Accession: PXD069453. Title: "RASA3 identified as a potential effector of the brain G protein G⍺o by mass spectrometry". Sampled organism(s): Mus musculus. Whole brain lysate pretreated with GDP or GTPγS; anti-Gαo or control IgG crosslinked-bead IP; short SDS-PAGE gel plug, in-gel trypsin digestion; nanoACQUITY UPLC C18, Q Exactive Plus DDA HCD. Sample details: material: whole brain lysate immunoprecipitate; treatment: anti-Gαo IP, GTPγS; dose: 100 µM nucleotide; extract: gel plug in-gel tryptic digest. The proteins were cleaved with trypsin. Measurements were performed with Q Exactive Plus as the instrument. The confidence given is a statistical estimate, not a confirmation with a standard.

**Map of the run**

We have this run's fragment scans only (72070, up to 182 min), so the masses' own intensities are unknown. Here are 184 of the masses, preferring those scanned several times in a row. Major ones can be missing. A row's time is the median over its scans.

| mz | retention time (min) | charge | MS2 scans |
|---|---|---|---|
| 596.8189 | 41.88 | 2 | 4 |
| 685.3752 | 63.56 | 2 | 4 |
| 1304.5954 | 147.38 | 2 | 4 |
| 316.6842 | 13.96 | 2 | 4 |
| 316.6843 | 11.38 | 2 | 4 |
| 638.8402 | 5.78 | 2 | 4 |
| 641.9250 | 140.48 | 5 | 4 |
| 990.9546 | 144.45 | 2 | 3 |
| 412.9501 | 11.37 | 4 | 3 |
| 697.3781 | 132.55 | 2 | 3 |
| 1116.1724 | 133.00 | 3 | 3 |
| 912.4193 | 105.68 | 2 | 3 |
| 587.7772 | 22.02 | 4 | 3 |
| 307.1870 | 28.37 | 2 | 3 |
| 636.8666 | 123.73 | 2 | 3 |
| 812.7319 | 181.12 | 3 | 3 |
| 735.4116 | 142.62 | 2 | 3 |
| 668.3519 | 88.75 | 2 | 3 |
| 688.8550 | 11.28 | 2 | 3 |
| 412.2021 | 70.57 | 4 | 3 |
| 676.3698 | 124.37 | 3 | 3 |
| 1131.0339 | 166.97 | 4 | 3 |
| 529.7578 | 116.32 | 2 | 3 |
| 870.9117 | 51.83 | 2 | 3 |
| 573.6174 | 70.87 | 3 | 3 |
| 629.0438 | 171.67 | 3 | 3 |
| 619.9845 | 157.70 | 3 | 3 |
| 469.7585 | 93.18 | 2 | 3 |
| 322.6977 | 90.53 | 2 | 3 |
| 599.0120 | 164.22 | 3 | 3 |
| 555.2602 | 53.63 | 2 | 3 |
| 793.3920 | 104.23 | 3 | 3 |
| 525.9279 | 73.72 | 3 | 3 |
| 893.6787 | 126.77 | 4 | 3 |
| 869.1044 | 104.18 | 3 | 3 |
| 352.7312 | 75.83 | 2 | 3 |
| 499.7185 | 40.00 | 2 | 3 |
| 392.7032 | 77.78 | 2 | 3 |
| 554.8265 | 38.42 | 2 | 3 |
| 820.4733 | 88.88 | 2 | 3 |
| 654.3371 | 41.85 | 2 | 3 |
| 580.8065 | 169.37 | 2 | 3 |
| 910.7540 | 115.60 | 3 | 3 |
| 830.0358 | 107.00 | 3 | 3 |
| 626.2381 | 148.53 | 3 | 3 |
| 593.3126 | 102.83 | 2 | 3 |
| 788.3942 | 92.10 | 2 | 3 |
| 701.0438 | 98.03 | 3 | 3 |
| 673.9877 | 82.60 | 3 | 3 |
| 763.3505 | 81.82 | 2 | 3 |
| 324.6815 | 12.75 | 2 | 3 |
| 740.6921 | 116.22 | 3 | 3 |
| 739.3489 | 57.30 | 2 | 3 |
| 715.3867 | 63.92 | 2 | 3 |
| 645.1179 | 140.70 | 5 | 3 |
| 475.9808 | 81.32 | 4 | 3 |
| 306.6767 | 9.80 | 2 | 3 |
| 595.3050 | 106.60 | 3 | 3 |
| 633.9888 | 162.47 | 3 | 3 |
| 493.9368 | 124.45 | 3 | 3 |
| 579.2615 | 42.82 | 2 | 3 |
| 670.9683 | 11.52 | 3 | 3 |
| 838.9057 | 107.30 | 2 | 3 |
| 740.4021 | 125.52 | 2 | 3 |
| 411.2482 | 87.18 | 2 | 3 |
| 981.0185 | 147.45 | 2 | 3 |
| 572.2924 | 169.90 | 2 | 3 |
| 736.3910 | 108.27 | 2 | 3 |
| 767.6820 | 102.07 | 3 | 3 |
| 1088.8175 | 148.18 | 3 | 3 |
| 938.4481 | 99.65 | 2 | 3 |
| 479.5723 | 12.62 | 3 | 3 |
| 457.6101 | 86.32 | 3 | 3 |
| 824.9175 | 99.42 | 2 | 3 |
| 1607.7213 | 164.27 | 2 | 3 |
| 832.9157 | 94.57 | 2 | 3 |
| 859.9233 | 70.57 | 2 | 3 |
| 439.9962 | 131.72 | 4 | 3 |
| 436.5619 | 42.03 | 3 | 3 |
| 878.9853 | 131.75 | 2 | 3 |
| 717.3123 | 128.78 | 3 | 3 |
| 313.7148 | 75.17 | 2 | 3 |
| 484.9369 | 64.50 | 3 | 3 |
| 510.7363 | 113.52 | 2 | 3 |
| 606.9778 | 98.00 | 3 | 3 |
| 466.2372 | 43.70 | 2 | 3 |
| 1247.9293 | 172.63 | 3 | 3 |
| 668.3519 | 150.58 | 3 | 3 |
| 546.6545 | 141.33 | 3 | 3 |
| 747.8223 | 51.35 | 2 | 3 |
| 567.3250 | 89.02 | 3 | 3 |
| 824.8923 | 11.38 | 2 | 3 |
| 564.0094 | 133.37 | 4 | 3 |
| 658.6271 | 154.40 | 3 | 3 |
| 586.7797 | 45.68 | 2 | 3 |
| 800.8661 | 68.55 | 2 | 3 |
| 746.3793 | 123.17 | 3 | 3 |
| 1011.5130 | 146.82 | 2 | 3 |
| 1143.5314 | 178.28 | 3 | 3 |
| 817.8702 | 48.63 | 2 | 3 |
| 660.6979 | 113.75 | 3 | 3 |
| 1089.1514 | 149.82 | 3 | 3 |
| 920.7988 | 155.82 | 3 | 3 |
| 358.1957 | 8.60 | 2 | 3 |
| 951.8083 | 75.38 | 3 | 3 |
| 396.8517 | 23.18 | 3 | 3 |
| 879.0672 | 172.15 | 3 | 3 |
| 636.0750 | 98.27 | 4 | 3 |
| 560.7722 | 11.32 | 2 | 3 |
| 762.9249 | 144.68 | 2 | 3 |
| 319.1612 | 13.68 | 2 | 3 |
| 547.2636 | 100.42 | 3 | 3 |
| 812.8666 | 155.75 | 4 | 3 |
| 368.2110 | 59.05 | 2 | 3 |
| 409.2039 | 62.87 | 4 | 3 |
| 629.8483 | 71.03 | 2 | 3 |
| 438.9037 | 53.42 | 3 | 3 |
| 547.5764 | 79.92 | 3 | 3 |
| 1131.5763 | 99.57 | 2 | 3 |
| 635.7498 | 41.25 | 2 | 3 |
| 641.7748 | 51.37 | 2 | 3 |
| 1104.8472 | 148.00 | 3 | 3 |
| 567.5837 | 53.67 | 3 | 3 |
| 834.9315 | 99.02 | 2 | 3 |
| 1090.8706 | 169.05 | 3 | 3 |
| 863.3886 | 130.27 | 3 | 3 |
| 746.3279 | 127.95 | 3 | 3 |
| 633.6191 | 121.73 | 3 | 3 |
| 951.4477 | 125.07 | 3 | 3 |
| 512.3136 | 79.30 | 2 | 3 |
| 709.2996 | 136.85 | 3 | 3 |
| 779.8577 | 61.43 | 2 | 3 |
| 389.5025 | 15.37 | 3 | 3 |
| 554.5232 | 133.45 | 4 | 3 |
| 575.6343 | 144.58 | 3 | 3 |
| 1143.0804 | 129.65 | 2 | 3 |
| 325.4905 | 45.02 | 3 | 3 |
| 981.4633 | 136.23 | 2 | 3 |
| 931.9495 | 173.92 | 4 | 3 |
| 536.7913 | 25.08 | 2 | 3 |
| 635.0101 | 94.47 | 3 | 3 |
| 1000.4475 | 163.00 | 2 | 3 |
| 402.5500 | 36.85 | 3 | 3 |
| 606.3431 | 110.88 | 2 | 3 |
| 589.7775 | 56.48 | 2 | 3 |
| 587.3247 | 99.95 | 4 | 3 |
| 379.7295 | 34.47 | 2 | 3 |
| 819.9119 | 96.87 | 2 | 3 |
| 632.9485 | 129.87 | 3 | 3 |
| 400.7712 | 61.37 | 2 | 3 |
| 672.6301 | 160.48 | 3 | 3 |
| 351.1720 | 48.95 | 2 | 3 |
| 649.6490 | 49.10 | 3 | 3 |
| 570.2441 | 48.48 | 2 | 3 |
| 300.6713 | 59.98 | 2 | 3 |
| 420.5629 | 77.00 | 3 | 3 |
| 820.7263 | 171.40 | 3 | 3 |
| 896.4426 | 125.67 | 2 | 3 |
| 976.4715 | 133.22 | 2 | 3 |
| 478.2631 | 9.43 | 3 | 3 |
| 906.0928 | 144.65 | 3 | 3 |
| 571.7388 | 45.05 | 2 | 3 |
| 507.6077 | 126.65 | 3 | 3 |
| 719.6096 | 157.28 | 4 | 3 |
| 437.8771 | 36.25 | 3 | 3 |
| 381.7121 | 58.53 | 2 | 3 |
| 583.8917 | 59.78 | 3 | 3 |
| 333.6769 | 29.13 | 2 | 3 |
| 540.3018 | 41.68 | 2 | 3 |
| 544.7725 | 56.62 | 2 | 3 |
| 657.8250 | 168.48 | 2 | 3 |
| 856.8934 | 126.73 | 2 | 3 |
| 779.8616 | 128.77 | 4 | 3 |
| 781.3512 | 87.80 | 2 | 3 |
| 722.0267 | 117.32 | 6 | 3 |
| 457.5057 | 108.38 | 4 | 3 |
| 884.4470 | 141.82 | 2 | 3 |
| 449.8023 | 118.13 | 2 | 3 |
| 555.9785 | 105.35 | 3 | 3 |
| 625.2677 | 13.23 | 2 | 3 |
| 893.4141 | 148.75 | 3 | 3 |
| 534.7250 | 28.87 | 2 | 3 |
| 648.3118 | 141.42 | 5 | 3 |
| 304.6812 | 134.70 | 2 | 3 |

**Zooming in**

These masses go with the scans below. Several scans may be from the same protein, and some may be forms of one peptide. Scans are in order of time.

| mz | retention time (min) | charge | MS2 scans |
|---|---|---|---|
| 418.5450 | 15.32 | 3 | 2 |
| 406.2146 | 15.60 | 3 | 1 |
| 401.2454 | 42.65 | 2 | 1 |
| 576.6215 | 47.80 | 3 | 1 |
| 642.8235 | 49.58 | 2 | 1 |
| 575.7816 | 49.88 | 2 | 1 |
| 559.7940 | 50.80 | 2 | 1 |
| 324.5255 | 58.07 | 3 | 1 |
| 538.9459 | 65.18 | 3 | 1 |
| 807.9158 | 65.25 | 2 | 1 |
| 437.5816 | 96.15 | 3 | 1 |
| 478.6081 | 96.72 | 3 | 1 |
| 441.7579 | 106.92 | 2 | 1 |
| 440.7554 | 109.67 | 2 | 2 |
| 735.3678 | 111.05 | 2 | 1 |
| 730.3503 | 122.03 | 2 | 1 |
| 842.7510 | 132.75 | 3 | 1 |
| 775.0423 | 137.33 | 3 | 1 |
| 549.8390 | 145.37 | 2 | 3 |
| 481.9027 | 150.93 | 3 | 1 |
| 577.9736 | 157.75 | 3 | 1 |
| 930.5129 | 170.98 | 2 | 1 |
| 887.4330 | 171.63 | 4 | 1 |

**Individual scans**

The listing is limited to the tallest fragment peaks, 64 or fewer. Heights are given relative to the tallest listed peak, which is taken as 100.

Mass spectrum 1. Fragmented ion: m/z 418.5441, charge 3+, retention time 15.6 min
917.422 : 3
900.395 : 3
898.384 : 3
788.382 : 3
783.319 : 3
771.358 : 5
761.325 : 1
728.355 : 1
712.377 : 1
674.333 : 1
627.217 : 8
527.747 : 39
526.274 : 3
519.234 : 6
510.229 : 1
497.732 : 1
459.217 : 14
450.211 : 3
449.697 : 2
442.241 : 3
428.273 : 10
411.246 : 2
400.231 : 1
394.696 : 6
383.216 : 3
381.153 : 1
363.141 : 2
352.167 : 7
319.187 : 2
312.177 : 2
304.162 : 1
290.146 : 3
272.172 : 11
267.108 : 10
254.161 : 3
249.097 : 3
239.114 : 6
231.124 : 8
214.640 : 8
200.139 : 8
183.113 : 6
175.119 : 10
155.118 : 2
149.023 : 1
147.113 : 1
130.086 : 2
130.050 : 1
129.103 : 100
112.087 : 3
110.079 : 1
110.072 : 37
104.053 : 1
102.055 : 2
Annotation: 175.119 -> y(1) +R, 272.172 -> y(2) +P, 428.273 -> y(3) +R, 214.640 -> y(3)²⁺, 788.382 -> y(6) +NMD, 394.696 -> y(6)²⁺, 917.422 -> y(7) +E, 459.217 -> y(7)²⁺, 527.747 -> y(8)²⁺ +H, 352.167 -> y(8)³⁺, 200.139 -> b(2) +AK, 254.161 -> y(2)-H2O, 411.246 -> y(3)-NH3, 526.274 -> y(4)-NH3, 771.358 -> y(6)-NH3, 900.395 -> y(7)-NH3, 450.211 -> y(7)-H2O²⁺, 519.234 -> y(8)-NH3²⁺, 183.113 -> b(2)-NH3, 319.187 -> b(3)-H2O, 239.114 -> internal HE-CO, 249.097 -> internal HE-H2O, 267.108 -> internal HE, 363.141 -> internal HEN-H2O, 381.153 -> internal HEN, 102.055 -> imm E, 104.053 -> imm M, 110.072 -> imm H, 112.087 -> imm R-NH3
Possible peptides:
1) AKHENMDRPR (secure, 99%)
From: Sorbin and SH3 domain-containing protein 2 (Sorbs2, Q3UTJ2)

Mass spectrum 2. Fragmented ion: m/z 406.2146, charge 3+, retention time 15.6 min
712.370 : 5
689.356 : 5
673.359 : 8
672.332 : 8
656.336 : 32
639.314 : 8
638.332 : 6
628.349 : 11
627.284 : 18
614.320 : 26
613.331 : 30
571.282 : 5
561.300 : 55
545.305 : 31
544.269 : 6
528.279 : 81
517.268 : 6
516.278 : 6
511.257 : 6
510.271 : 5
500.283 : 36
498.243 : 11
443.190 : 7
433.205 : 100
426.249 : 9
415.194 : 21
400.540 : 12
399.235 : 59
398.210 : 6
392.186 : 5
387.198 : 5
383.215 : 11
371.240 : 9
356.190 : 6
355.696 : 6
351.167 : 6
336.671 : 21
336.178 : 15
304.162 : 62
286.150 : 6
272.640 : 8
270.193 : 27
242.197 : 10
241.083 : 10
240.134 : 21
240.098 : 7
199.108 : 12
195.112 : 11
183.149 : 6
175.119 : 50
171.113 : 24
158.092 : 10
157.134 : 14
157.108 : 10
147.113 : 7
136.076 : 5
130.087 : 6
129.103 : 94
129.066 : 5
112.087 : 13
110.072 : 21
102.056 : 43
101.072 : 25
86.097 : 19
Annotation: 175.119 -> y(1) +R, 304.162 -> y(2) +E, 433.205 -> y(3) +E, 561.300 -> y(4) +K, 689.356 -> y(5) +Q, 270.193 -> b(2) +RI, 399.235 -> b(3) +E, 528.279 -> b(4) +E, 656.336 -> b(5) +Q, 157.108 -> y(1)-H2O, 158.092 -> y(1)-NH3, 286.150 -> y(2)-H2O, 415.194 -> y(3)-H2O, 544.269 -> y(4)-NH3, 272.640 -> y(4)-NH3²⁺, 672.332 -> y(5)-NH3, 336.178 -> y(5)-H2O²⁺, 336.671 -> y(5)-NH3²⁺, 510.271 -> b(4)-H2O, 511.257 -> b(4)-NH3, 638.332 -> b(5)-H2O, 639.314 -> b(5)-NH3, 242.197 -> a(2), 371.240 -> a(3), 500.283 -> a(4), 400.540 -> prec-NH3³⁺, 86.097 -> imm L/I, 101.072 -> imm Q, 102.056 -> imm E, 112.087 -> imm R-NH3
Possible peptides:
1) RIEEQKEER (secure, 99%)
From: Misshapen-like kinase 1 (Mink1, Q9JM52)

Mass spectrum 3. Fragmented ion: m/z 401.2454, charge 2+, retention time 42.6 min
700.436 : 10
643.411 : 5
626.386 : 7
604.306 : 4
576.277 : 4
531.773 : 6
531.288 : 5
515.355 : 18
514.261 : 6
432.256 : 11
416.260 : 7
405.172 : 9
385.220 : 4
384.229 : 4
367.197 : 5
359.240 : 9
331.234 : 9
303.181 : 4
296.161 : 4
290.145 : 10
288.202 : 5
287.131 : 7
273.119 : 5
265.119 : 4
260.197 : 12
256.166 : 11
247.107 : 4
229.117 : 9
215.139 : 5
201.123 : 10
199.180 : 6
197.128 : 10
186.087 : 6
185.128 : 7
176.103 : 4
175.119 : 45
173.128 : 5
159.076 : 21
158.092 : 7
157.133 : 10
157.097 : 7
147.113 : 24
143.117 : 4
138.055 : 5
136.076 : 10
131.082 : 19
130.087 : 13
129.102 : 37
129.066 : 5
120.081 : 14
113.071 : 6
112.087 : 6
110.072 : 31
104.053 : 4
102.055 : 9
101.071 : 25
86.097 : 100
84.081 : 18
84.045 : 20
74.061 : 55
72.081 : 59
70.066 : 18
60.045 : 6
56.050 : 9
Annotation: 147.113 -> y(1) +K, 260.197 -> y(2) +I, 331.234 -> y(3) +A, 515.355 -> y(5) +LA, 643.411 -> y(6) +Q, 700.436 -> y(7) +G, 159.076 -> b(2) +TG, 129.102 -> y(1)-H2O, 130.087 -> y(1)-NH3, 626.386 -> y(6)-NH3, 74.061 -> a(1), 131.082 -> a(2), 256.166 -> internal LAA, 84.045 -> imm Q-NH3, 84.081 -> imm K-NH3, 86.097 -> imm L/I, 101.071 -> imm Q
Possible peptides:
1) TGQLAAIK (secure, 99%)
From: Misshapen-like kinase 1 (Mink1, Q9JM52) (or a close relative)

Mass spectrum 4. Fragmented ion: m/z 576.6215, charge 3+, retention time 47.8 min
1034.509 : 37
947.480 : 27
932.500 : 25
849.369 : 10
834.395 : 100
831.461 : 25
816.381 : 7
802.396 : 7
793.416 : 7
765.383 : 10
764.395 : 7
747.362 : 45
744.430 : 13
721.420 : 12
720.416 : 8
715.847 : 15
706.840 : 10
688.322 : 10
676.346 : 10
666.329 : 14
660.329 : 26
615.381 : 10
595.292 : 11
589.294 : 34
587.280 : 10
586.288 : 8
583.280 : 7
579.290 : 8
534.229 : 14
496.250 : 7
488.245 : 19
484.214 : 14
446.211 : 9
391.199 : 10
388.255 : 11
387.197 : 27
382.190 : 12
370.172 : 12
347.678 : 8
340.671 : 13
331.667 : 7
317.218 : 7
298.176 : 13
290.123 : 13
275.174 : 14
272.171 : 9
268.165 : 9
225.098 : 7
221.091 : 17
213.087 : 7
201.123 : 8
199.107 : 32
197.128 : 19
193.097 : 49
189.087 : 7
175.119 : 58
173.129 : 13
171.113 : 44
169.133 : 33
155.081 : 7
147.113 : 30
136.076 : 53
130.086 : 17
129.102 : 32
Annotation: 175.119 -> y(1) +R, 387.197 -> y(3) +PD, 488.245 -> y(4) +T, 589.294 -> y(5) +T, 660.329 -> y(6) +A, 747.362 -> y(7) +S, 834.395 -> y(8) +S, 947.480 -> y(9) +I, 1034.509 -> y(10) +S, 586.288 -> y(11)²⁺ +H, 715.847 -> y(14)²⁺ +AST, 765.383 -> y(15)²⁺ +V, 199.107 -> b(2) +TP, 298.176 -> b(3) +V, 347.678 -> b(7)²⁺, 391.199 -> b(8)²⁺ +S, 370.172 -> y(3)-NH3, 816.381 -> y(8)-H2O, 706.840 -> y(14)-H2O²⁺, 676.346 -> b(7)-H2O, 382.190 -> b(8)-H2O²⁺, 171.113 -> a(2), 169.133 -> internal PV-CO, 173.129 -> internal SI-CO, 189.087 -> internal ST, 197.128 -> internal PV, 201.123 -> internal SI, 213.087 -> internal PD, 225.098 -> internal HS, 268.165 -> internal PVA
Possible peptides:
1) TPVASTHSISSATTPDR (secure, 99%)
From: MAP/microtubule affinity-regulating kinase 3 (Mark3, Q03141)

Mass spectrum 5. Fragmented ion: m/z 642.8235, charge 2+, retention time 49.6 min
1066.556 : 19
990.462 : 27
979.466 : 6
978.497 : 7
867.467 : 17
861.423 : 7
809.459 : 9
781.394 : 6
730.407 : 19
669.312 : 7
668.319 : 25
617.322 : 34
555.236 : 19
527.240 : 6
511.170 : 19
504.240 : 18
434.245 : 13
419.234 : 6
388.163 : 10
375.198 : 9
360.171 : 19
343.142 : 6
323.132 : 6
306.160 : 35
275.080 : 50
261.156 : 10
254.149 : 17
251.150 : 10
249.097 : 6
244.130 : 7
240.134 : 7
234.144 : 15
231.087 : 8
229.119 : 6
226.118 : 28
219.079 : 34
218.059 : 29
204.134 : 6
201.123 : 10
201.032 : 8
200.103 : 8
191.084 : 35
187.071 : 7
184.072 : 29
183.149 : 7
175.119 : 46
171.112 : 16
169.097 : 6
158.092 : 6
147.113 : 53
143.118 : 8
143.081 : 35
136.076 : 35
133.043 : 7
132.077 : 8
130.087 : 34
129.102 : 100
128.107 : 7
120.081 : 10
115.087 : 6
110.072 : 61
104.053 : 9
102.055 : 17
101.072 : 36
Annotation: 147.113 -> y(1) +K, 261.156 -> y(2) +N, 375.198 -> y(3) +N, 504.240 -> y(4) +E, 617.322 -> y(5) +I, 730.407 -> y(6) +L, 867.467 -> y(7) +H, 434.245 -> y(7)²⁺, 1066.556 -> y(9) +AQ, 219.079 -> b(2) +SM, 555.236 -> b(5) +AQH, 668.319 -> b(6) +L, 781.394 -> b(7) +I, 129.102 -> y(1)-H2O, 130.087 -> y(1)-NH3, 244.130 -> y(2)-NH3, 978.497 -> y(8)-NH3, 191.084 -> a(2), 527.240 -> a(5), 101.072 -> imm Q, 102.055 -> imm E, 104.053 -> imm M, 110.072 -> imm H
Possible peptides:
1) SMAQHLIENNK (secure, 99%)
From: Dedicator of cytokinesis protein 9 (Dock9, Q8BIK4)

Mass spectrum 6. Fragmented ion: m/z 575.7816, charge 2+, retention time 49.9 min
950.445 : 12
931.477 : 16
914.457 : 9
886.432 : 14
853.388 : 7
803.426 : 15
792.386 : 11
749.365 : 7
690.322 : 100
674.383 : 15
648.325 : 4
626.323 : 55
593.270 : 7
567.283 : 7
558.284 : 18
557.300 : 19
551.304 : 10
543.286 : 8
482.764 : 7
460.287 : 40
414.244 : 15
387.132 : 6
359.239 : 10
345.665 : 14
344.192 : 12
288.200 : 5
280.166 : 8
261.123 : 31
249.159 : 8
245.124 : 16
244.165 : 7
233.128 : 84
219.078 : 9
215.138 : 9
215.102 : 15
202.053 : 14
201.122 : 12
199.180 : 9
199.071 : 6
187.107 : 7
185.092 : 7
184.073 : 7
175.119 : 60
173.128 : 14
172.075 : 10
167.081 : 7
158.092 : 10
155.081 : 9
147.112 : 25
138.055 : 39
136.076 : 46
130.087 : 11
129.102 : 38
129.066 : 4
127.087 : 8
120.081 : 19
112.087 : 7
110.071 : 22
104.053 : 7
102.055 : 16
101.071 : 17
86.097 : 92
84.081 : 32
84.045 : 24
Annotation: 175.119 -> y(1) +R, 593.270 -> y(5), 690.322 -> y(6) +P, 345.665 -> y(6)²⁺, 853.388 -> y(7) +Y, 950.445 -> y(8) +P, 201.122 -> b(2) +LS, 558.284 -> b(5) +PYP, 158.092 -> y(1)-NH3, 626.323 -> y(6)-CH4SO, 280.166 -> b(3)-H2O, 173.128 -> a(2), 86.097 -> imm L/I, 104.053 -> imm M, 112.087 -> imm R-NH3, 136.076 -> imm Y
Possible peptides:
1) LSPYPSSPM(ox)R (secure, 99%)
From: WD repeat-containing protein 47 (Wdr47, Q8CGF6)

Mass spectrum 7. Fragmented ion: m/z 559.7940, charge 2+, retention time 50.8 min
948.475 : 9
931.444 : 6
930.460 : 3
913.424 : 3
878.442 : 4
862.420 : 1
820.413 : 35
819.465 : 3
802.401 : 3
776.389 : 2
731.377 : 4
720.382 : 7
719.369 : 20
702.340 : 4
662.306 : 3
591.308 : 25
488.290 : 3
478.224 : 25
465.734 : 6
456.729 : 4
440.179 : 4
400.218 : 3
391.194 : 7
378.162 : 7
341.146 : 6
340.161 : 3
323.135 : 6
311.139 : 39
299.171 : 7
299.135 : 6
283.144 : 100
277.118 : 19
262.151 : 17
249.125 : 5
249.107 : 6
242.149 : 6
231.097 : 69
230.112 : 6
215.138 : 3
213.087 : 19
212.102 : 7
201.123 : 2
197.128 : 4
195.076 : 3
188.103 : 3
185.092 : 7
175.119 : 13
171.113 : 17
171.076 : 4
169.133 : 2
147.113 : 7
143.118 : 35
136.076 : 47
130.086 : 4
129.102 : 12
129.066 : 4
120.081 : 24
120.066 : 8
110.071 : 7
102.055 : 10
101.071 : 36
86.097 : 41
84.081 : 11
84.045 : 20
Annotation: 175.119 -> y(1) +R, 262.151 -> y(2) +S, 391.194 -> y(3) +E, 478.224 -> y(4) +S, 591.308 -> y(5) +L, 719.369 -> y(6) +Q, 820.413 -> y(7) +T, 948.475 -> y(8) +Q, 171.113 -> b(2) +GL, 299.171 -> b(3) +Q, 400.218 -> b(4) +T, 702.340 -> y(6)-NH3, 802.401 -> y(7)-H2O, 930.460 -> y(8)-H2O, 931.444 -> y(8)-NH3, 465.734 -> y(8)-H2O²⁺, 143.118 -> a(2), 84.045 -> imm E-H2O, 86.097 -> imm L/I, 101.071 -> imm Q, 102.055 -> imm E
Possible peptides:
1) GLQTQLSESR (secure, 99%)
From: Ecotropic viral integration site 5 like (Evi5l, H3BKQ3)

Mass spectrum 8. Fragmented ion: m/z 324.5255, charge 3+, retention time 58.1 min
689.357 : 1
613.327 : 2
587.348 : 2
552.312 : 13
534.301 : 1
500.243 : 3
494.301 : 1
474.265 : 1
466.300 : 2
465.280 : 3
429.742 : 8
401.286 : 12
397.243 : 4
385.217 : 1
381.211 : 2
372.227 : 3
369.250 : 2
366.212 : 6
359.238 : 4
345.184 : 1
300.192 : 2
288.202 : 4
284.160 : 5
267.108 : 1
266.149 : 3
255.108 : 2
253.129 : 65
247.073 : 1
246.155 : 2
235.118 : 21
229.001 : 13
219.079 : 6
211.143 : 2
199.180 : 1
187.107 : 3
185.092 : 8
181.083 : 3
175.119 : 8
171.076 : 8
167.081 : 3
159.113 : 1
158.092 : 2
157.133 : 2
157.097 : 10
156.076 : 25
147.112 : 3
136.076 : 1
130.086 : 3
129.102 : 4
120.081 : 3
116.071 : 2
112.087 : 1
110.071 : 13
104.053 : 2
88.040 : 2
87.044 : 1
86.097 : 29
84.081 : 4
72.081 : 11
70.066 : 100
Annotation: 175.119 -> y(1) +R, 246.155 -> y(2) +A, 359.238 -> y(3) +L, 474.265 -> y(4) +D, 587.348 -> y(5) +L, 372.227 -> y(6)²⁺ +R, 429.742 -> y(7)²⁺ +D, 385.217 -> b(3) +LDR, 613.327 -> b(5) +LD, 158.092 -> y(1)-NH3, 86.097 -> imm L/I, 88.040 -> imm D, 112.087 -> imm R-NH3
Possible peptides:
1) LDRLDLAR (probable, 90%)
From: Coatomer subunit epsilon (Cope, O89079)

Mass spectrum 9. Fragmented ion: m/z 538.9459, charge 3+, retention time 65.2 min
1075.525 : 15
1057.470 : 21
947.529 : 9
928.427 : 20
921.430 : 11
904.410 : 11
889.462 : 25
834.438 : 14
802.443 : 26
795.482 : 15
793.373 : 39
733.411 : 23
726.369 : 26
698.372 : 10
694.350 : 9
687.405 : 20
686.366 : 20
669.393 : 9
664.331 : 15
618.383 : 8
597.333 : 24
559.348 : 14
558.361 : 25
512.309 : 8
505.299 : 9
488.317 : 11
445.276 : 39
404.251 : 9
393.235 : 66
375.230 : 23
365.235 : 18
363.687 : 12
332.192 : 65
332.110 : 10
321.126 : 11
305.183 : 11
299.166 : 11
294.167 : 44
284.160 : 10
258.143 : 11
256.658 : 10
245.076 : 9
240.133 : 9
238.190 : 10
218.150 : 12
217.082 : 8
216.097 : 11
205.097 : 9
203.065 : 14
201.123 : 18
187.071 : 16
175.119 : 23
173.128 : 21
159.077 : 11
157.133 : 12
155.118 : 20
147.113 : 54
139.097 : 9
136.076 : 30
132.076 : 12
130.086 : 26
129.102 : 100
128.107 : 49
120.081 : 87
Annotation: 147.113 -> y(1) +K, 332.192 -> y(3) +GQ, 445.276 -> y(4) +I, 558.361 -> y(5) +L, 687.405 -> y(6) +E, 889.462 -> y(8) +SD, 1075.525 -> y(10) +GE, 294.167 -> b(2) +RH, 393.235 -> b(3) +V, 299.166 -> b(5)²⁺ +FG, 726.369 -> b(6) +E, 363.687 -> b(6)²⁺, 928.427 -> b(8) +SD, 1057.470 -> b(9) +E, 129.102 -> y(1)-H2O, 130.086 -> y(1)-NH3, 258.143 -> y(2)-NH3, 669.393 -> y(6)-H2O, 698.372 -> a(6), 159.077 -> internal GE-CO, 187.071 -> internal GE, 203.065 -> internal SD, 205.097 -> internal FG, 217.082 -> internal ES, 245.076 -> internal DE, 332.110 -> internal ESD, 120.081 -> imm F
Possible peptides:
1) RHVFGESDELIGQK (secure, 99%)
From: Triosephosphate isomerase (Tpi1, P17751)

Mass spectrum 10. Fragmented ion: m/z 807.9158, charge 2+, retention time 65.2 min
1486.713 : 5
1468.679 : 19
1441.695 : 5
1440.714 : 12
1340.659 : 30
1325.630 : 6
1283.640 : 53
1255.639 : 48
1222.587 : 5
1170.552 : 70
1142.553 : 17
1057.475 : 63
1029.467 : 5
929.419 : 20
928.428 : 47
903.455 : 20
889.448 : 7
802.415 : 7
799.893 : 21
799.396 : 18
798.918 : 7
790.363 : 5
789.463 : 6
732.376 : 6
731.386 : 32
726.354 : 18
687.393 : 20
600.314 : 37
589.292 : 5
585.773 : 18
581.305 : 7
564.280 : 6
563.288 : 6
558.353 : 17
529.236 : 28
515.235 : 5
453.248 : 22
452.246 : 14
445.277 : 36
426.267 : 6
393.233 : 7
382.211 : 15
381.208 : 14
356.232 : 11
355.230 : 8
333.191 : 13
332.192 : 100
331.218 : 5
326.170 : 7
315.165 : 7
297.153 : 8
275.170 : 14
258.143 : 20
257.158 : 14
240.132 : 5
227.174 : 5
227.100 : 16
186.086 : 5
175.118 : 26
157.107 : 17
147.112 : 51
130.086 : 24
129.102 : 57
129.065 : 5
The same neutral mass as scan 9, in a different charge state and at about the same time. Shared peaks include that scan's b(8), b(9), y(1), y(3), y(4), y(5), y(6) and y(8).
Annotation: 147.112 -> y(1) +K, 275.170 -> y(2) +Q, 332.192 -> y(3) +G, 445.277 -> y(4) +I, 558.353 -> y(5) +L, 687.393 -> y(6) +E, 802.415 -> y(7) +D, 889.448 -> y(8) +S, 1222.587 -> y(11) +FGE, 393.233 -> b(3) +RHV, 726.354 -> b(6) +FGE, 928.428 -> b(8) +SD, 1057.475 -> b(9) +E, 529.236 -> b(9)²⁺, 1170.552 -> b(10) +L, 585.773 -> b(10)²⁺, 1283.640 -> b(11) +I, 1340.659 -> b(12) +G, 129.102 -> y(1)-H2O, 130.086 -> y(1)-NH3, 257.158 -> y(2)-H2O, 258.143 -> y(2)-NH3, 315.165 -> y(3)-NH3, 1440.714 -> y(13)-H2O, 1441.695 -> y(13)-NH3, 1029.467 -> a(9), 1142.553 -> a(10), 1255.639 -> a(11), 798.918 -> prec-H2O²⁺, 799.396 -> prec-NH3²⁺, 186.086 -> internal GQ, 227.174 -> internal LI, 799.893 -> prec-NH3²⁺ M+1
Possible peptides:
1) RHVFGESDELIGQK (secure, 99%)
From: Triosephosphate isomerase (Tpi1, P17751)

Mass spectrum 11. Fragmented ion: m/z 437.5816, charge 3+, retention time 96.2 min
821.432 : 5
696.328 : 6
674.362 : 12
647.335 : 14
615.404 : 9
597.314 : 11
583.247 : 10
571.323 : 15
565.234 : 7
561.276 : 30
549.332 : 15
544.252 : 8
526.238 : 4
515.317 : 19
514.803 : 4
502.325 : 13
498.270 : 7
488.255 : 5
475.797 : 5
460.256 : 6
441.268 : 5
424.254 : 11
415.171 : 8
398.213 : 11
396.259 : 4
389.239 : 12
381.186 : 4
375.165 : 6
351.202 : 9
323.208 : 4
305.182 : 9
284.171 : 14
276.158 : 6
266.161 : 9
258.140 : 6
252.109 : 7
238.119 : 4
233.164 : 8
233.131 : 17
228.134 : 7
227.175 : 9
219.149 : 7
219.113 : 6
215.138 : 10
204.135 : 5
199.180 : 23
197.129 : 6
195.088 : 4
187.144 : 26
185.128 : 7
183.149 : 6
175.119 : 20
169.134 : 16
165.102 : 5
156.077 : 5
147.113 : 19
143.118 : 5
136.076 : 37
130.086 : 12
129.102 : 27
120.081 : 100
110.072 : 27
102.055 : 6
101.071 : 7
Annotation: 147.113 -> y(1) +K, 276.158 -> y(2) +E, 389.239 -> y(3) +L, 502.325 -> y(4) +I, 615.404 -> y(5) +L, 195.088 -> b(2) +GH, 583.247 -> b(6), 696.328 -> b(7) +L, 129.102 -> y(1)-H2O, 130.086 -> y(1)-NH3, 258.140 -> y(2)-H2O, 565.234 -> b(6)-H2O, 102.055 -> imm E, 110.072 -> imm H
Possible peptides:
1) GHETSALLILEK (secure, 98%)
From: Serine/threonine-protein phosphatase 6 regulatory ankyrin repeat subunit A (Ankrd28, Q505D1)
Further peaks fit a co-eluting peptide: M(ox)IGGLFIYNHK, charge 3, m/z 436.90; its peaks: 284.171 -> y(2), 398.213 -> y(3), 488.255 -> b(5), 561.276 -> y(4), 674.362 -> y(5), 821.432 -> y(6)

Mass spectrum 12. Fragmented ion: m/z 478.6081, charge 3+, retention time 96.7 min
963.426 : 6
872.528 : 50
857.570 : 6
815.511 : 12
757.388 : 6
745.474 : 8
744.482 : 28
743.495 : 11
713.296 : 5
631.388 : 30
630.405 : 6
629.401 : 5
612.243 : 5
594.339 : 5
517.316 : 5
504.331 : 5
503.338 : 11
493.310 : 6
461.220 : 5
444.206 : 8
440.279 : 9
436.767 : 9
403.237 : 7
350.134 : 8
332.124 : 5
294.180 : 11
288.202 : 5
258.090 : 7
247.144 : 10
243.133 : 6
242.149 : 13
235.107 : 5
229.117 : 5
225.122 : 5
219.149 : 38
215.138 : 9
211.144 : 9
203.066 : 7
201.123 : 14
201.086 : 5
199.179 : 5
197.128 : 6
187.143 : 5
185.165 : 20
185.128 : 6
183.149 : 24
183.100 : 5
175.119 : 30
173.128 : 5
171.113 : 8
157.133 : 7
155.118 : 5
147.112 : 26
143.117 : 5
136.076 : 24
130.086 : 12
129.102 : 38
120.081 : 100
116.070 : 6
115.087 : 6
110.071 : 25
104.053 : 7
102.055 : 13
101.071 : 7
Annotation: 175.119 -> y(1) +R, 503.338 -> y(4) +SLK, 631.388 -> y(5) +Q, 744.482 -> y(6) +I, 815.511 -> y(7) +A, 872.528 -> y(8) +G, 436.767 -> y(8)²⁺, 493.310 -> y(9)²⁺ +I, 594.339 -> y(11)²⁺ +SD, 247.144 -> b(2) +VF, 219.149 -> a(2), 143.117 -> internal IG-CO, 157.133 -> internal AI-CO, 171.113 -> internal IG, 173.128 -> internal SL-CO, 185.128 -> internal AI, 201.123 -> internal SL, 203.066 -> internal SD, 229.117 -> internal DI, 235.107 -> internal FS, 242.149 -> internal IQ, 332.124 -> internal FSD-H2O, 350.134 -> internal FSD, 101.071 -> imm Q, 120.081 -> imm F
Possible peptides:
1) VFSDIGAIQSLKR (secure, 99%)
From: NAD(+) hydrolase SARM1 (Sarm1, Q6PDS3)

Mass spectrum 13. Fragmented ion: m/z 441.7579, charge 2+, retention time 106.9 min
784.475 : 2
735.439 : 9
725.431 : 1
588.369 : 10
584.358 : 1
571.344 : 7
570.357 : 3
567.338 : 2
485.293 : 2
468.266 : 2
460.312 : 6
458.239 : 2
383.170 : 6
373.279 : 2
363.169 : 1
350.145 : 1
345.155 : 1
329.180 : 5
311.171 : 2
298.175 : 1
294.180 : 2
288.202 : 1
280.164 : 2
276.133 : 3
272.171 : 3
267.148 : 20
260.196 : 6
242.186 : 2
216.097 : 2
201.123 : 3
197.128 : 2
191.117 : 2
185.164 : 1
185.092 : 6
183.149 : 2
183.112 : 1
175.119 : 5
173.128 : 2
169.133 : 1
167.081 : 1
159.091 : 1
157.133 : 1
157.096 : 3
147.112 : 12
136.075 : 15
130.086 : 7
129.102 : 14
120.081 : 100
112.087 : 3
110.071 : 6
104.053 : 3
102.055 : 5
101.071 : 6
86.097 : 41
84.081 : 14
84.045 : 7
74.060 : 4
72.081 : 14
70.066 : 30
Annotation: 147.112 -> y(1) +K, 260.196 -> y(2) +L, 373.279 -> y(3) +L, 460.312 -> y(4) +S, 588.369 -> y(5) +Q, 735.439 -> y(6) +F, 129.102 -> y(1)-H2O, 130.086 -> y(1)-NH3, 242.186 -> y(2)-H2O, 570.357 -> y(5)-H2O, 571.344 -> y(5)-NH3, 267.148 -> a(2), 173.128 -> internal SL-CO, 183.112 -> internal SL-H2O, 201.123 -> internal SL, 216.097 -> internal QS, 276.133 -> internal FQ, 311.171 -> internal QSL-H2O, 329.180 -> internal QSL, 84.045 -> imm Q-NH3, 84.081 -> imm K-NH3, 86.097 -> imm L/I, 101.071 -> imm Q, 120.081 -> imm F
Possible peptides:
1) FFQSLLK (secure, 99%)
From: [F-actin]-monooxygenase MICAL1 (Mical1, Q8VDP3)

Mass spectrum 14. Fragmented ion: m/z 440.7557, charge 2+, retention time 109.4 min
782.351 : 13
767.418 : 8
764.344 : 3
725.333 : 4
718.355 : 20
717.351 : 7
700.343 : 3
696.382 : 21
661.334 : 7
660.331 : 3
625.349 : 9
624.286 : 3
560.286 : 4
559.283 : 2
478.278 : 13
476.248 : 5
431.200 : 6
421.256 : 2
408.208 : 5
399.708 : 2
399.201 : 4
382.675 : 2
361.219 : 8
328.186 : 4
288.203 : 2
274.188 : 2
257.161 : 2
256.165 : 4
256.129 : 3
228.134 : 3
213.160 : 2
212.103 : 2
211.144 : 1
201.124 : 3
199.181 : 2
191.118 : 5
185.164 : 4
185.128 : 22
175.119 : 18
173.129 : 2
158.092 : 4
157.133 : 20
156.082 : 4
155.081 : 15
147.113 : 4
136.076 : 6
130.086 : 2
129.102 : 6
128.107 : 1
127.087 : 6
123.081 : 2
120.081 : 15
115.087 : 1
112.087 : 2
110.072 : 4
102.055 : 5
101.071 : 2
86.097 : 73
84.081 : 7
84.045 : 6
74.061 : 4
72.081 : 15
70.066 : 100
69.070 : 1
Annotation: 175.119 -> y(1) +R, 274.188 -> y(2) +V, 421.256 -> y(3) +F, 478.278 -> y(4) +G, 625.349 -> y(5) +F, 696.382 -> y(6) +A, 767.418 -> y(7) +A, 185.128 -> b(2) +LA, 256.165 -> b(3) +A, 158.092 -> y(1)-NH3, 257.161 -> y(2)-NH3, 157.133 -> a(2), 72.081 -> imm V, 86.097 -> imm L/I, 112.087 -> imm R-NH3, 120.081 -> imm F
Possible peptides:
1) LAAFGFVR (secure, 99%)
From: Microtubule-associated tumor suppressor candidate 2 homolog (Mtus2, Q3UHD3)

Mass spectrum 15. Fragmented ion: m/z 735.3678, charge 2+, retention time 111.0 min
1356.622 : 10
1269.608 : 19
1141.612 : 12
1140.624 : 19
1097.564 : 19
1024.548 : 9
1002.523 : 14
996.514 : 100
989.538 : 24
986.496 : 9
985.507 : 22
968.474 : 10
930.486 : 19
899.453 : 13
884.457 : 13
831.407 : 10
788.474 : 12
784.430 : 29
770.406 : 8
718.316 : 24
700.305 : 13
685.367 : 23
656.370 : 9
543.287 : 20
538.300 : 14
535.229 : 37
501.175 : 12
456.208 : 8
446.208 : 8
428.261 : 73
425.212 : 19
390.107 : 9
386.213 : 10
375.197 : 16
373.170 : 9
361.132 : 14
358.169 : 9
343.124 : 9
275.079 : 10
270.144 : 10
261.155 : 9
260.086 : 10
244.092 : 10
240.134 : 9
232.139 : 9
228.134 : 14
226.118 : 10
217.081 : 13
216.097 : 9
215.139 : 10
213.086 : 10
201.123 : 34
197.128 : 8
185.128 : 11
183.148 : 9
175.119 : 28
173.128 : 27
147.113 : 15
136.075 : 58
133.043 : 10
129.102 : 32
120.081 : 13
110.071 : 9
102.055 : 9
Annotation: 175.119 -> y(1) +R, 425.212 -> y(3) +SY, 538.300 -> y(4) +I, 685.367 -> y(5) +F, 784.430 -> y(6) +V, 899.453 -> y(7) +D, 996.514 -> y(8) +P, 1097.564 -> y(9) +T, 1269.608 -> y(11) +GD, 1356.622 -> y(12) +S, 201.123 -> b(2) +LS, 373.170 -> b(4) +GD, 240.134 -> b(3)-H2O, 456.208 -> b(5)-H2O, 173.128 -> a(2), 260.086 -> internal SGD, 361.132 -> internal SGDT, 120.081 -> imm F, 136.075 -> imm Y
Possible peptides:
1) LSGDTPDVFISYR (secure, 99%)
From: NAD(+) hydrolase SARM1 (Sarm1, Q6PDS3)

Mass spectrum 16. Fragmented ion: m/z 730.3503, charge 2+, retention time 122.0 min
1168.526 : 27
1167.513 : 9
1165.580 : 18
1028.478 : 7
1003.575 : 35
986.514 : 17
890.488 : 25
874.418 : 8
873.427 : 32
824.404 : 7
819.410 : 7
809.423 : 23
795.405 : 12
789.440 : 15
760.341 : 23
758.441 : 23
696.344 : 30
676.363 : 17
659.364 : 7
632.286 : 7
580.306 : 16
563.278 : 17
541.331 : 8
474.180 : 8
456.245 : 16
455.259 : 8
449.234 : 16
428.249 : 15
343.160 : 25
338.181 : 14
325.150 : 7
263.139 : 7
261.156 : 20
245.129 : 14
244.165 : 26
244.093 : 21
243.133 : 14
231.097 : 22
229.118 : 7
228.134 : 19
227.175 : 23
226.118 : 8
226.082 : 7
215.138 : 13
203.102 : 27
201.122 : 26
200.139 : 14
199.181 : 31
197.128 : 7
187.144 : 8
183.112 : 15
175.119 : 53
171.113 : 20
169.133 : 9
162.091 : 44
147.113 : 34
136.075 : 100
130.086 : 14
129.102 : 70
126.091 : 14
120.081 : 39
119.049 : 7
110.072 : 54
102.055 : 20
Annotation: 175.119 -> y(1) +R, 338.181 -> y(2) +Y, 632.286 -> y(4) +M(ox)F, 760.341 -> y(5) +Q, 873.427 -> y(6) +L, 986.514 -> y(7) +L, 231.097 -> b(2) +TE, 474.180 -> b(4) +NE, 696.344 -> y(5)-CH4SO, 203.102 -> a(2), 102.055 -> imm E, 120.081 -> imm F, 136.075 -> imm Y
Possible peptides:
1) TENELLQM(ox)FYR (secure, 99%)
From: Coronin-2A (Coro2a, Q8C0P5)

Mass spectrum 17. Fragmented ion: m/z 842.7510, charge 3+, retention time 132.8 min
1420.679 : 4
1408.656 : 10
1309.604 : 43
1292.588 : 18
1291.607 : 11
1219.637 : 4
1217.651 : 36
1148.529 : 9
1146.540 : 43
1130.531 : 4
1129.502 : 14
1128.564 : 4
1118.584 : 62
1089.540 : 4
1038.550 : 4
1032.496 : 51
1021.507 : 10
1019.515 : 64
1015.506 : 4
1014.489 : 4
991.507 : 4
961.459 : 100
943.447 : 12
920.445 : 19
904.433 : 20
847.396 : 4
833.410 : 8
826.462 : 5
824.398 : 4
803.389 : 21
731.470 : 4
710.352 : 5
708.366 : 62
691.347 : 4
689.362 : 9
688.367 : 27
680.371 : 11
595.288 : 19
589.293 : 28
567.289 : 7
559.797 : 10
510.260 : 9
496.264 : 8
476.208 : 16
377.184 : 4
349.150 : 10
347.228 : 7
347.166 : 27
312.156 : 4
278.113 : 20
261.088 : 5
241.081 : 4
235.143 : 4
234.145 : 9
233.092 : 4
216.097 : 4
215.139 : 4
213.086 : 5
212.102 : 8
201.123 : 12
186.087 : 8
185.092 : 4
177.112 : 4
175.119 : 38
Annotation: 175.119 -> y(1) +R, 347.166 -> y(3) +GD, 476.208 -> y(4) +E, 589.293 -> y(5) +L, 688.367 -> y(6) +V, 803.389 -> y(7) +D, 904.433 -> y(8) +T, 961.459 -> y(9) +G, 1032.496 -> y(10) +A, 1146.540 -> y(11) +N, 1309.604 -> y(12) +Y, 1408.656 -> y(13) +V, 201.123 -> b(2) +SL, 595.288 -> b(5) +QEH, 708.366 -> b(6) +L, 920.445 -> b(8) +PD, 1019.515 -> b(9) +V, 510.260 -> b(9)²⁺, 1118.584 -> b(10) +V, 559.797 -> b(10)²⁺, 1217.651 -> b(11) +V, 943.447 -> y(9)-H2O, 1014.489 -> y(10)-H2O, 1129.502 -> y(11)-NH3, 312.156 -> b(3)-NH3, 691.347 -> b(6)-NH3, 567.289 -> a(5), 680.371 -> a(6), 185.092 -> internal PD-CO, 186.087 -> internal NA, 213.086 -> internal PD, 278.113 -> internal YN, 349.150 -> internal YNA, 377.184 -> internal VYN
Possible peptides:
1) SLQEHLPDVVVYNAGTDVLEGDR (secure, 99%)
From: Histone deacetylase 11 (Hdac11, Q91WA3)

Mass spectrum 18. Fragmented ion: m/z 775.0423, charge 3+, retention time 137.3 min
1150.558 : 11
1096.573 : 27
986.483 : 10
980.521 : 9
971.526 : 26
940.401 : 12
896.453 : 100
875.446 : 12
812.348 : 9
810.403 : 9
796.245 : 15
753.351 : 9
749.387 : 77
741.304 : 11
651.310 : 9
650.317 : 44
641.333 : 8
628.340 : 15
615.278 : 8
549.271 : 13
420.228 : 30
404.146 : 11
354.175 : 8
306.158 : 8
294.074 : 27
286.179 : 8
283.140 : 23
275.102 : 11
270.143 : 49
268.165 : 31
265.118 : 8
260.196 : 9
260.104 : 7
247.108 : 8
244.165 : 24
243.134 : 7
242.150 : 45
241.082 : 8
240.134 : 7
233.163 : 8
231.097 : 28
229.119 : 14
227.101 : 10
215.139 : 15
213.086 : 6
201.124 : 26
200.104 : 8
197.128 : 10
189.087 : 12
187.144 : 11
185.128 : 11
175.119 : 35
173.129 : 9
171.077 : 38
Annotation: 260.196 -> y(2) +IK, 420.228 -> y(3) +C(cam), 549.271 -> y(4) +E, 650.317 -> y(5) +T, 749.387 -> y(6) +V, 896.453 -> y(7) +F, 1096.573 -> y(9) +SL, 189.087 -> b(2) +ST, 641.333 -> b(7), 171.077 -> b(2)-H2O, 270.143 -> b(3)-H2O, 173.129 -> internal TV-CO, 197.128 -> internal VP, 200.104 -> internal AQ, 201.124 -> internal TV, 213.086 -> internal TE-H2O, 231.097 -> internal TE, 268.165 -> internal VPA, 283.140 -> internal PAN, 354.175 -> internal PANA
Possible peptides:
1) STVPANAEEEAQSLFVTEC(cam)IK (probable, 90%)
From: Dedicator of cytokinesis protein 9 (Dock9, Q8BIK4)

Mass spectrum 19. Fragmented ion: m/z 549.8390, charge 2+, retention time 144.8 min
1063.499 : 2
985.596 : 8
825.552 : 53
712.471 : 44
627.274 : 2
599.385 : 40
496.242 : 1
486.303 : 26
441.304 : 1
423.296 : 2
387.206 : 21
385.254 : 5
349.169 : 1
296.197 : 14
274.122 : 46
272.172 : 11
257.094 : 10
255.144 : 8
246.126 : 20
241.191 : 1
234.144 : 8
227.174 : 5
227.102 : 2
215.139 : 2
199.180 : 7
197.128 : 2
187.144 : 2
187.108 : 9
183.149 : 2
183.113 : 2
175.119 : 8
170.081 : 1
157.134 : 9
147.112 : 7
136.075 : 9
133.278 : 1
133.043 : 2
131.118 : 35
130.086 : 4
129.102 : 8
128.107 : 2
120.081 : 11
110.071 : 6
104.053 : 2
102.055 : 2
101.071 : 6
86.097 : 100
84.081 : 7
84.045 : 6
Annotation: 175.119 -> y(1) +R, 272.172 -> y(2) +P, 385.254 -> y(3) +L, 486.303 -> y(4) +T, 599.385 -> y(5) +L, 712.471 -> y(6) +L, 825.552 -> y(7) +L, 274.122 -> b(2) +LC(cam), 387.206 -> b(3) +L, 255.144 -> y(2)-NH3, 246.126 -> a(2), 187.144 -> internal LT-CO, 197.128 -> internal LT-H2O, 199.180 -> internal LL-CO, 215.139 -> internal LT, 227.174 -> internal LL, 441.304 -> internal LLLT, 86.097 -> imm L/I, 133.043 -> imm C(cam)
Possible peptides:
1) LC(cam)LLLTLPR (secure, 99%)
From: WD repeat-containing protein 47 (Wdr47, Q8CGF6)

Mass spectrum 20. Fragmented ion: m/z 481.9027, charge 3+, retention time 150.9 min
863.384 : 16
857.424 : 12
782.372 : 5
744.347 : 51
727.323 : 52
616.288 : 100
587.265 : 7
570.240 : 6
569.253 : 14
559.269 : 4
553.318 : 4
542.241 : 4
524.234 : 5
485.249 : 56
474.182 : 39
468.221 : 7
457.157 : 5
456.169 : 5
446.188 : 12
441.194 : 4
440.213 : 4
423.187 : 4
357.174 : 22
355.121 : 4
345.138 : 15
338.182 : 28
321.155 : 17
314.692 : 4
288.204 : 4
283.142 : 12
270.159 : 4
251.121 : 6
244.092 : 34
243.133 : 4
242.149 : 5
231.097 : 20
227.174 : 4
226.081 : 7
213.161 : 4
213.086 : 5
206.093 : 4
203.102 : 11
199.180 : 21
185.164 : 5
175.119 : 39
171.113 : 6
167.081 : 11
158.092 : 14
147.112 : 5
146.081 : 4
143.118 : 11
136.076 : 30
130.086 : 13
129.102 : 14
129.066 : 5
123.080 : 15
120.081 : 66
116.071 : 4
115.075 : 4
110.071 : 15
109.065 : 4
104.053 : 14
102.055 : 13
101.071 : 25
Compared with scan 16, the neutral mass is about 16.00 Da lighter. The peaks in common include scan 16's b(2), b(4), y(1) and y(2). Shifted by that mass: scan 16's y(4) to 616.288, y(5) to 744.347, y(6) to 857.424.
Annotation: 175.119 -> y(1) +R, 338.182 -> y(2) +Y, 485.249 -> y(3) +F, 616.288 -> y(4) +M, 744.347 -> y(5) +Q, 857.424 -> y(6) +L, 231.097 -> b(2) +TE, 345.138 -> b(3) +N, 474.182 -> b(4) +E, 587.265 -> b(5) +L, 158.092 -> y(1)-NH3, 321.155 -> y(2)-NH3, 468.221 -> y(3)-NH3, 727.323 -> y(5)-NH3, 213.086 -> b(2)-H2O, 456.169 -> b(4)-H2O, 457.157 -> b(4)-NH3, 569.253 -> b(5)-H2O, 570.240 -> b(5)-NH3, 203.102 -> a(2), 446.188 -> a(4), 559.269 -> a(5), 199.180 -> internal LL-CO, 226.081 -> internal EN-H2O, 227.174 -> internal LL, 242.149 -> internal LQ, 243.133 -> internal EL, 244.092 -> internal EN, 357.174 -> internal NEL, 101.071 -> imm Q, 102.055 -> imm E, 104.053 -> imm M, 120.081 -> imm F, 136.076 -> imm Y
Possible peptides:
1) TENELLQMFYR (secure, 99%)
From: Coronin-2A (Coro2a, Q8C0P5)

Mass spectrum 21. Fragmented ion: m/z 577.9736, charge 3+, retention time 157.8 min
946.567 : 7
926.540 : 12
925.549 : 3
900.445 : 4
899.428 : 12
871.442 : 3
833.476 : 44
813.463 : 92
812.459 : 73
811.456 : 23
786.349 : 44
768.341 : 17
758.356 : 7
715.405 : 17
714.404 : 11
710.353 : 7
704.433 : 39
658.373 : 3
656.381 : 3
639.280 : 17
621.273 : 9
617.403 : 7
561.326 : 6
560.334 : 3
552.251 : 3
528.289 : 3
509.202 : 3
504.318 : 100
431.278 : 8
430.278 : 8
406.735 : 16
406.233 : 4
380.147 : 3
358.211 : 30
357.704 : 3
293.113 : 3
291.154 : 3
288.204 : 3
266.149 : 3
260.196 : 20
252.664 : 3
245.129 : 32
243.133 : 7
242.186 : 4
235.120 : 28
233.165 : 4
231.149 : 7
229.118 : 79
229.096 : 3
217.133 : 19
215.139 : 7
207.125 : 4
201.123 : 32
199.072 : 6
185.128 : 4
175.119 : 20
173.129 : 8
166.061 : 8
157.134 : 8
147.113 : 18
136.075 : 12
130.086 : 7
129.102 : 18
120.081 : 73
Annotation: 147.113 -> y(1) +K, 260.196 -> y(2) +L, 504.318 -> y(4) +PF, 252.664 -> y(4)²⁺, 617.403 -> y(5) +L, 704.433 -> y(6) +S, 833.476 -> y(7) +E, 946.567 -> y(8) +I, 552.251 -> b(4), 639.280 -> b(5) +S, 786.349 -> b(6) +F, 899.428 -> b(7) +I, 129.102 -> y(1)-H2O, 130.086 -> y(1)-NH3, 242.186 -> y(2)-H2O, 621.273 -> b(5)-H2O, 768.341 -> b(6)-H2O, 758.356 -> a(6), 871.442 -> a(7), 358.211 -> internal LPF, 380.147 -> internal YES, 120.081 -> imm F, 136.075 -> imm Y
Possible peptides:
1) KMYESFIESLPFLK (secure, 99%)
From: cAMP-dependent protein kinase type II-beta regulatory subunit (Prkar2b, P31324)

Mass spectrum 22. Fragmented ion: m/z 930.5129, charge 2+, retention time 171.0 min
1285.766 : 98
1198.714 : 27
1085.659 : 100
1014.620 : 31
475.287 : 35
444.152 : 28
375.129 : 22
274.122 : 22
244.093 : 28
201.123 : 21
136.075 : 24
Annotation: 475.287 -> y(5), 1014.620 -> y(10), 1085.659 -> y(11) +A, 1285.766 -> y(13) +SL, 244.093 -> b(2) +QD, 375.129 -> b(3) +M, 201.123 -> y(2)-NH3, 444.152 -> b(4)-H2O
Possible peptides:
1) QDMSISLAALELLSGLAK (probable, 90%)
From: Ral GTPase-activating protein subunit beta (Ralgapb, Q8BQZ4)

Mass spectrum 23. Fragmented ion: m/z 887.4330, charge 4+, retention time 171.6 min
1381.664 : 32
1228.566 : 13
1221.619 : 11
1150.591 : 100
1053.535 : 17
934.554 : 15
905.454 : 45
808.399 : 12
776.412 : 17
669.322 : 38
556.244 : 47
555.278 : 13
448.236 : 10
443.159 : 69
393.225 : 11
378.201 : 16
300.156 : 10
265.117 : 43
Annotation: 393.225 -> y(3) +FAR, 1053.535 -> y(9), 1150.591 -> y(10) +P, 1221.619 -> y(11) +A, 1381.664 -> y(12) +C(cam), 905.454 -> y(16)²⁺, 443.159 -> b(4), 556.244 -> b(5) +L, 669.322 -> b(6) +I, 1228.566 -> b(11), 300.156 -> internal LGE, 555.278 -> internal PAGTEV
Possible peptides:
1) C(pyrocam)LGELIC(cam)TLNAANVPAGTEVVC(cam)APPTAYIDFAR (outside chance, 35%)
From: Triosephosphate isomerase (Tpi1, P17751), if the peptide is right

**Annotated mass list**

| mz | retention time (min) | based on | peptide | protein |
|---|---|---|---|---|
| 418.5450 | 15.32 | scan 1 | AKHENMDRPR | Sorbs2 |
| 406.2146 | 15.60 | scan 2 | RIEEQKEER | Mink1 |
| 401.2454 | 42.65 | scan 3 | TGQLAAIK | Mink1 (or a close relative) |
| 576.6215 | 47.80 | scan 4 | TPVASTHSISSATTPDR | Mark3 |
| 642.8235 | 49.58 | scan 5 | SMAQHLIENNK | Dock9 |
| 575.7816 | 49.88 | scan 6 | LSPYPSSPM(ox)R | Wdr47 |
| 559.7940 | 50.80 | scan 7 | GLQTQLSESR | Evi5l |
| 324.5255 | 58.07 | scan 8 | LDRLDLAR | Cope |
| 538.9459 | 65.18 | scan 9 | RHVFGESDELIGQK | Tpi1 |
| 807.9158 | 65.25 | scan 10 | RHVFGESDELIGQK | Tpi1 |
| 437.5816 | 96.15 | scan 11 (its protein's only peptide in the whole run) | GHETSALLILEK | Ankrd28 (rests on one peptide) |
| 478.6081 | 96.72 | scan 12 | VFSDIGAIQSLKR | Sarm1 |
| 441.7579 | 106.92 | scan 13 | FFQSLLK | Mical1 |
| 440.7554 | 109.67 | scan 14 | LAAFGFVR | Mtus2 |
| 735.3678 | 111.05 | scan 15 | LSGDTPDVFISYR | Sarm1 |
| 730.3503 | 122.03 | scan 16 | TENELLQM(ox)FYR | Coro2a |
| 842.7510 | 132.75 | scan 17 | SLQEHLPDVVVYNAGTDVLEGDR | Hdac11 |
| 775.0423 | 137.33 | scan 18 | STVPANAEEEAQSLFVTEC(cam)IK | Dock9 |
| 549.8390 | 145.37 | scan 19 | LC(cam)LLLTLPR | Wdr47 |
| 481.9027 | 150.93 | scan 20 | TENELLQMFYR | Coro2a |
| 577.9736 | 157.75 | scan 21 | KMYESFIESLPFLK | Prkar2b |
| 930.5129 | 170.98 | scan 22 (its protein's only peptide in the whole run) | QDMSISLAALELLSGLAK | Ralgapb (rests on one peptide) |
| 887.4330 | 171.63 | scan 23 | C(pyrocam)LGELIC(cam)TLNAANVPAGTEVVC(cam)APPTAYIDFAR (only a guess) | Tpi1, if the peptide is right |

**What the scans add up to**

- Scans 2 and 3: 2 peptides of Misshapen-like kinase 1 (Mink1, Q9JM52). These scans cover residues 47-54 and 397-405 of its 1308 residues. 1 of the peptides could also come from a close relative.
- Scans 5 and 18: 2 peptides of Dedicator of cytokinesis protein 9 (Dock9, Q8BIK4). These scans cover residues 106-126 and 979-989 of its 2055 residues.
- Scans 6 and 19: 2 peptides of WD repeat-containing protein 47 (Wdr47, Q8CGF6). These scans cover residues 137-145 and 291-300 of its 920 residues.
- Scans 12 and 15: 2 peptides of NAD(+) hydrolase SARM1 (Sarm1, Q6PDS3). These scans cover residues 364-376 and 557-569 of its 724 residues.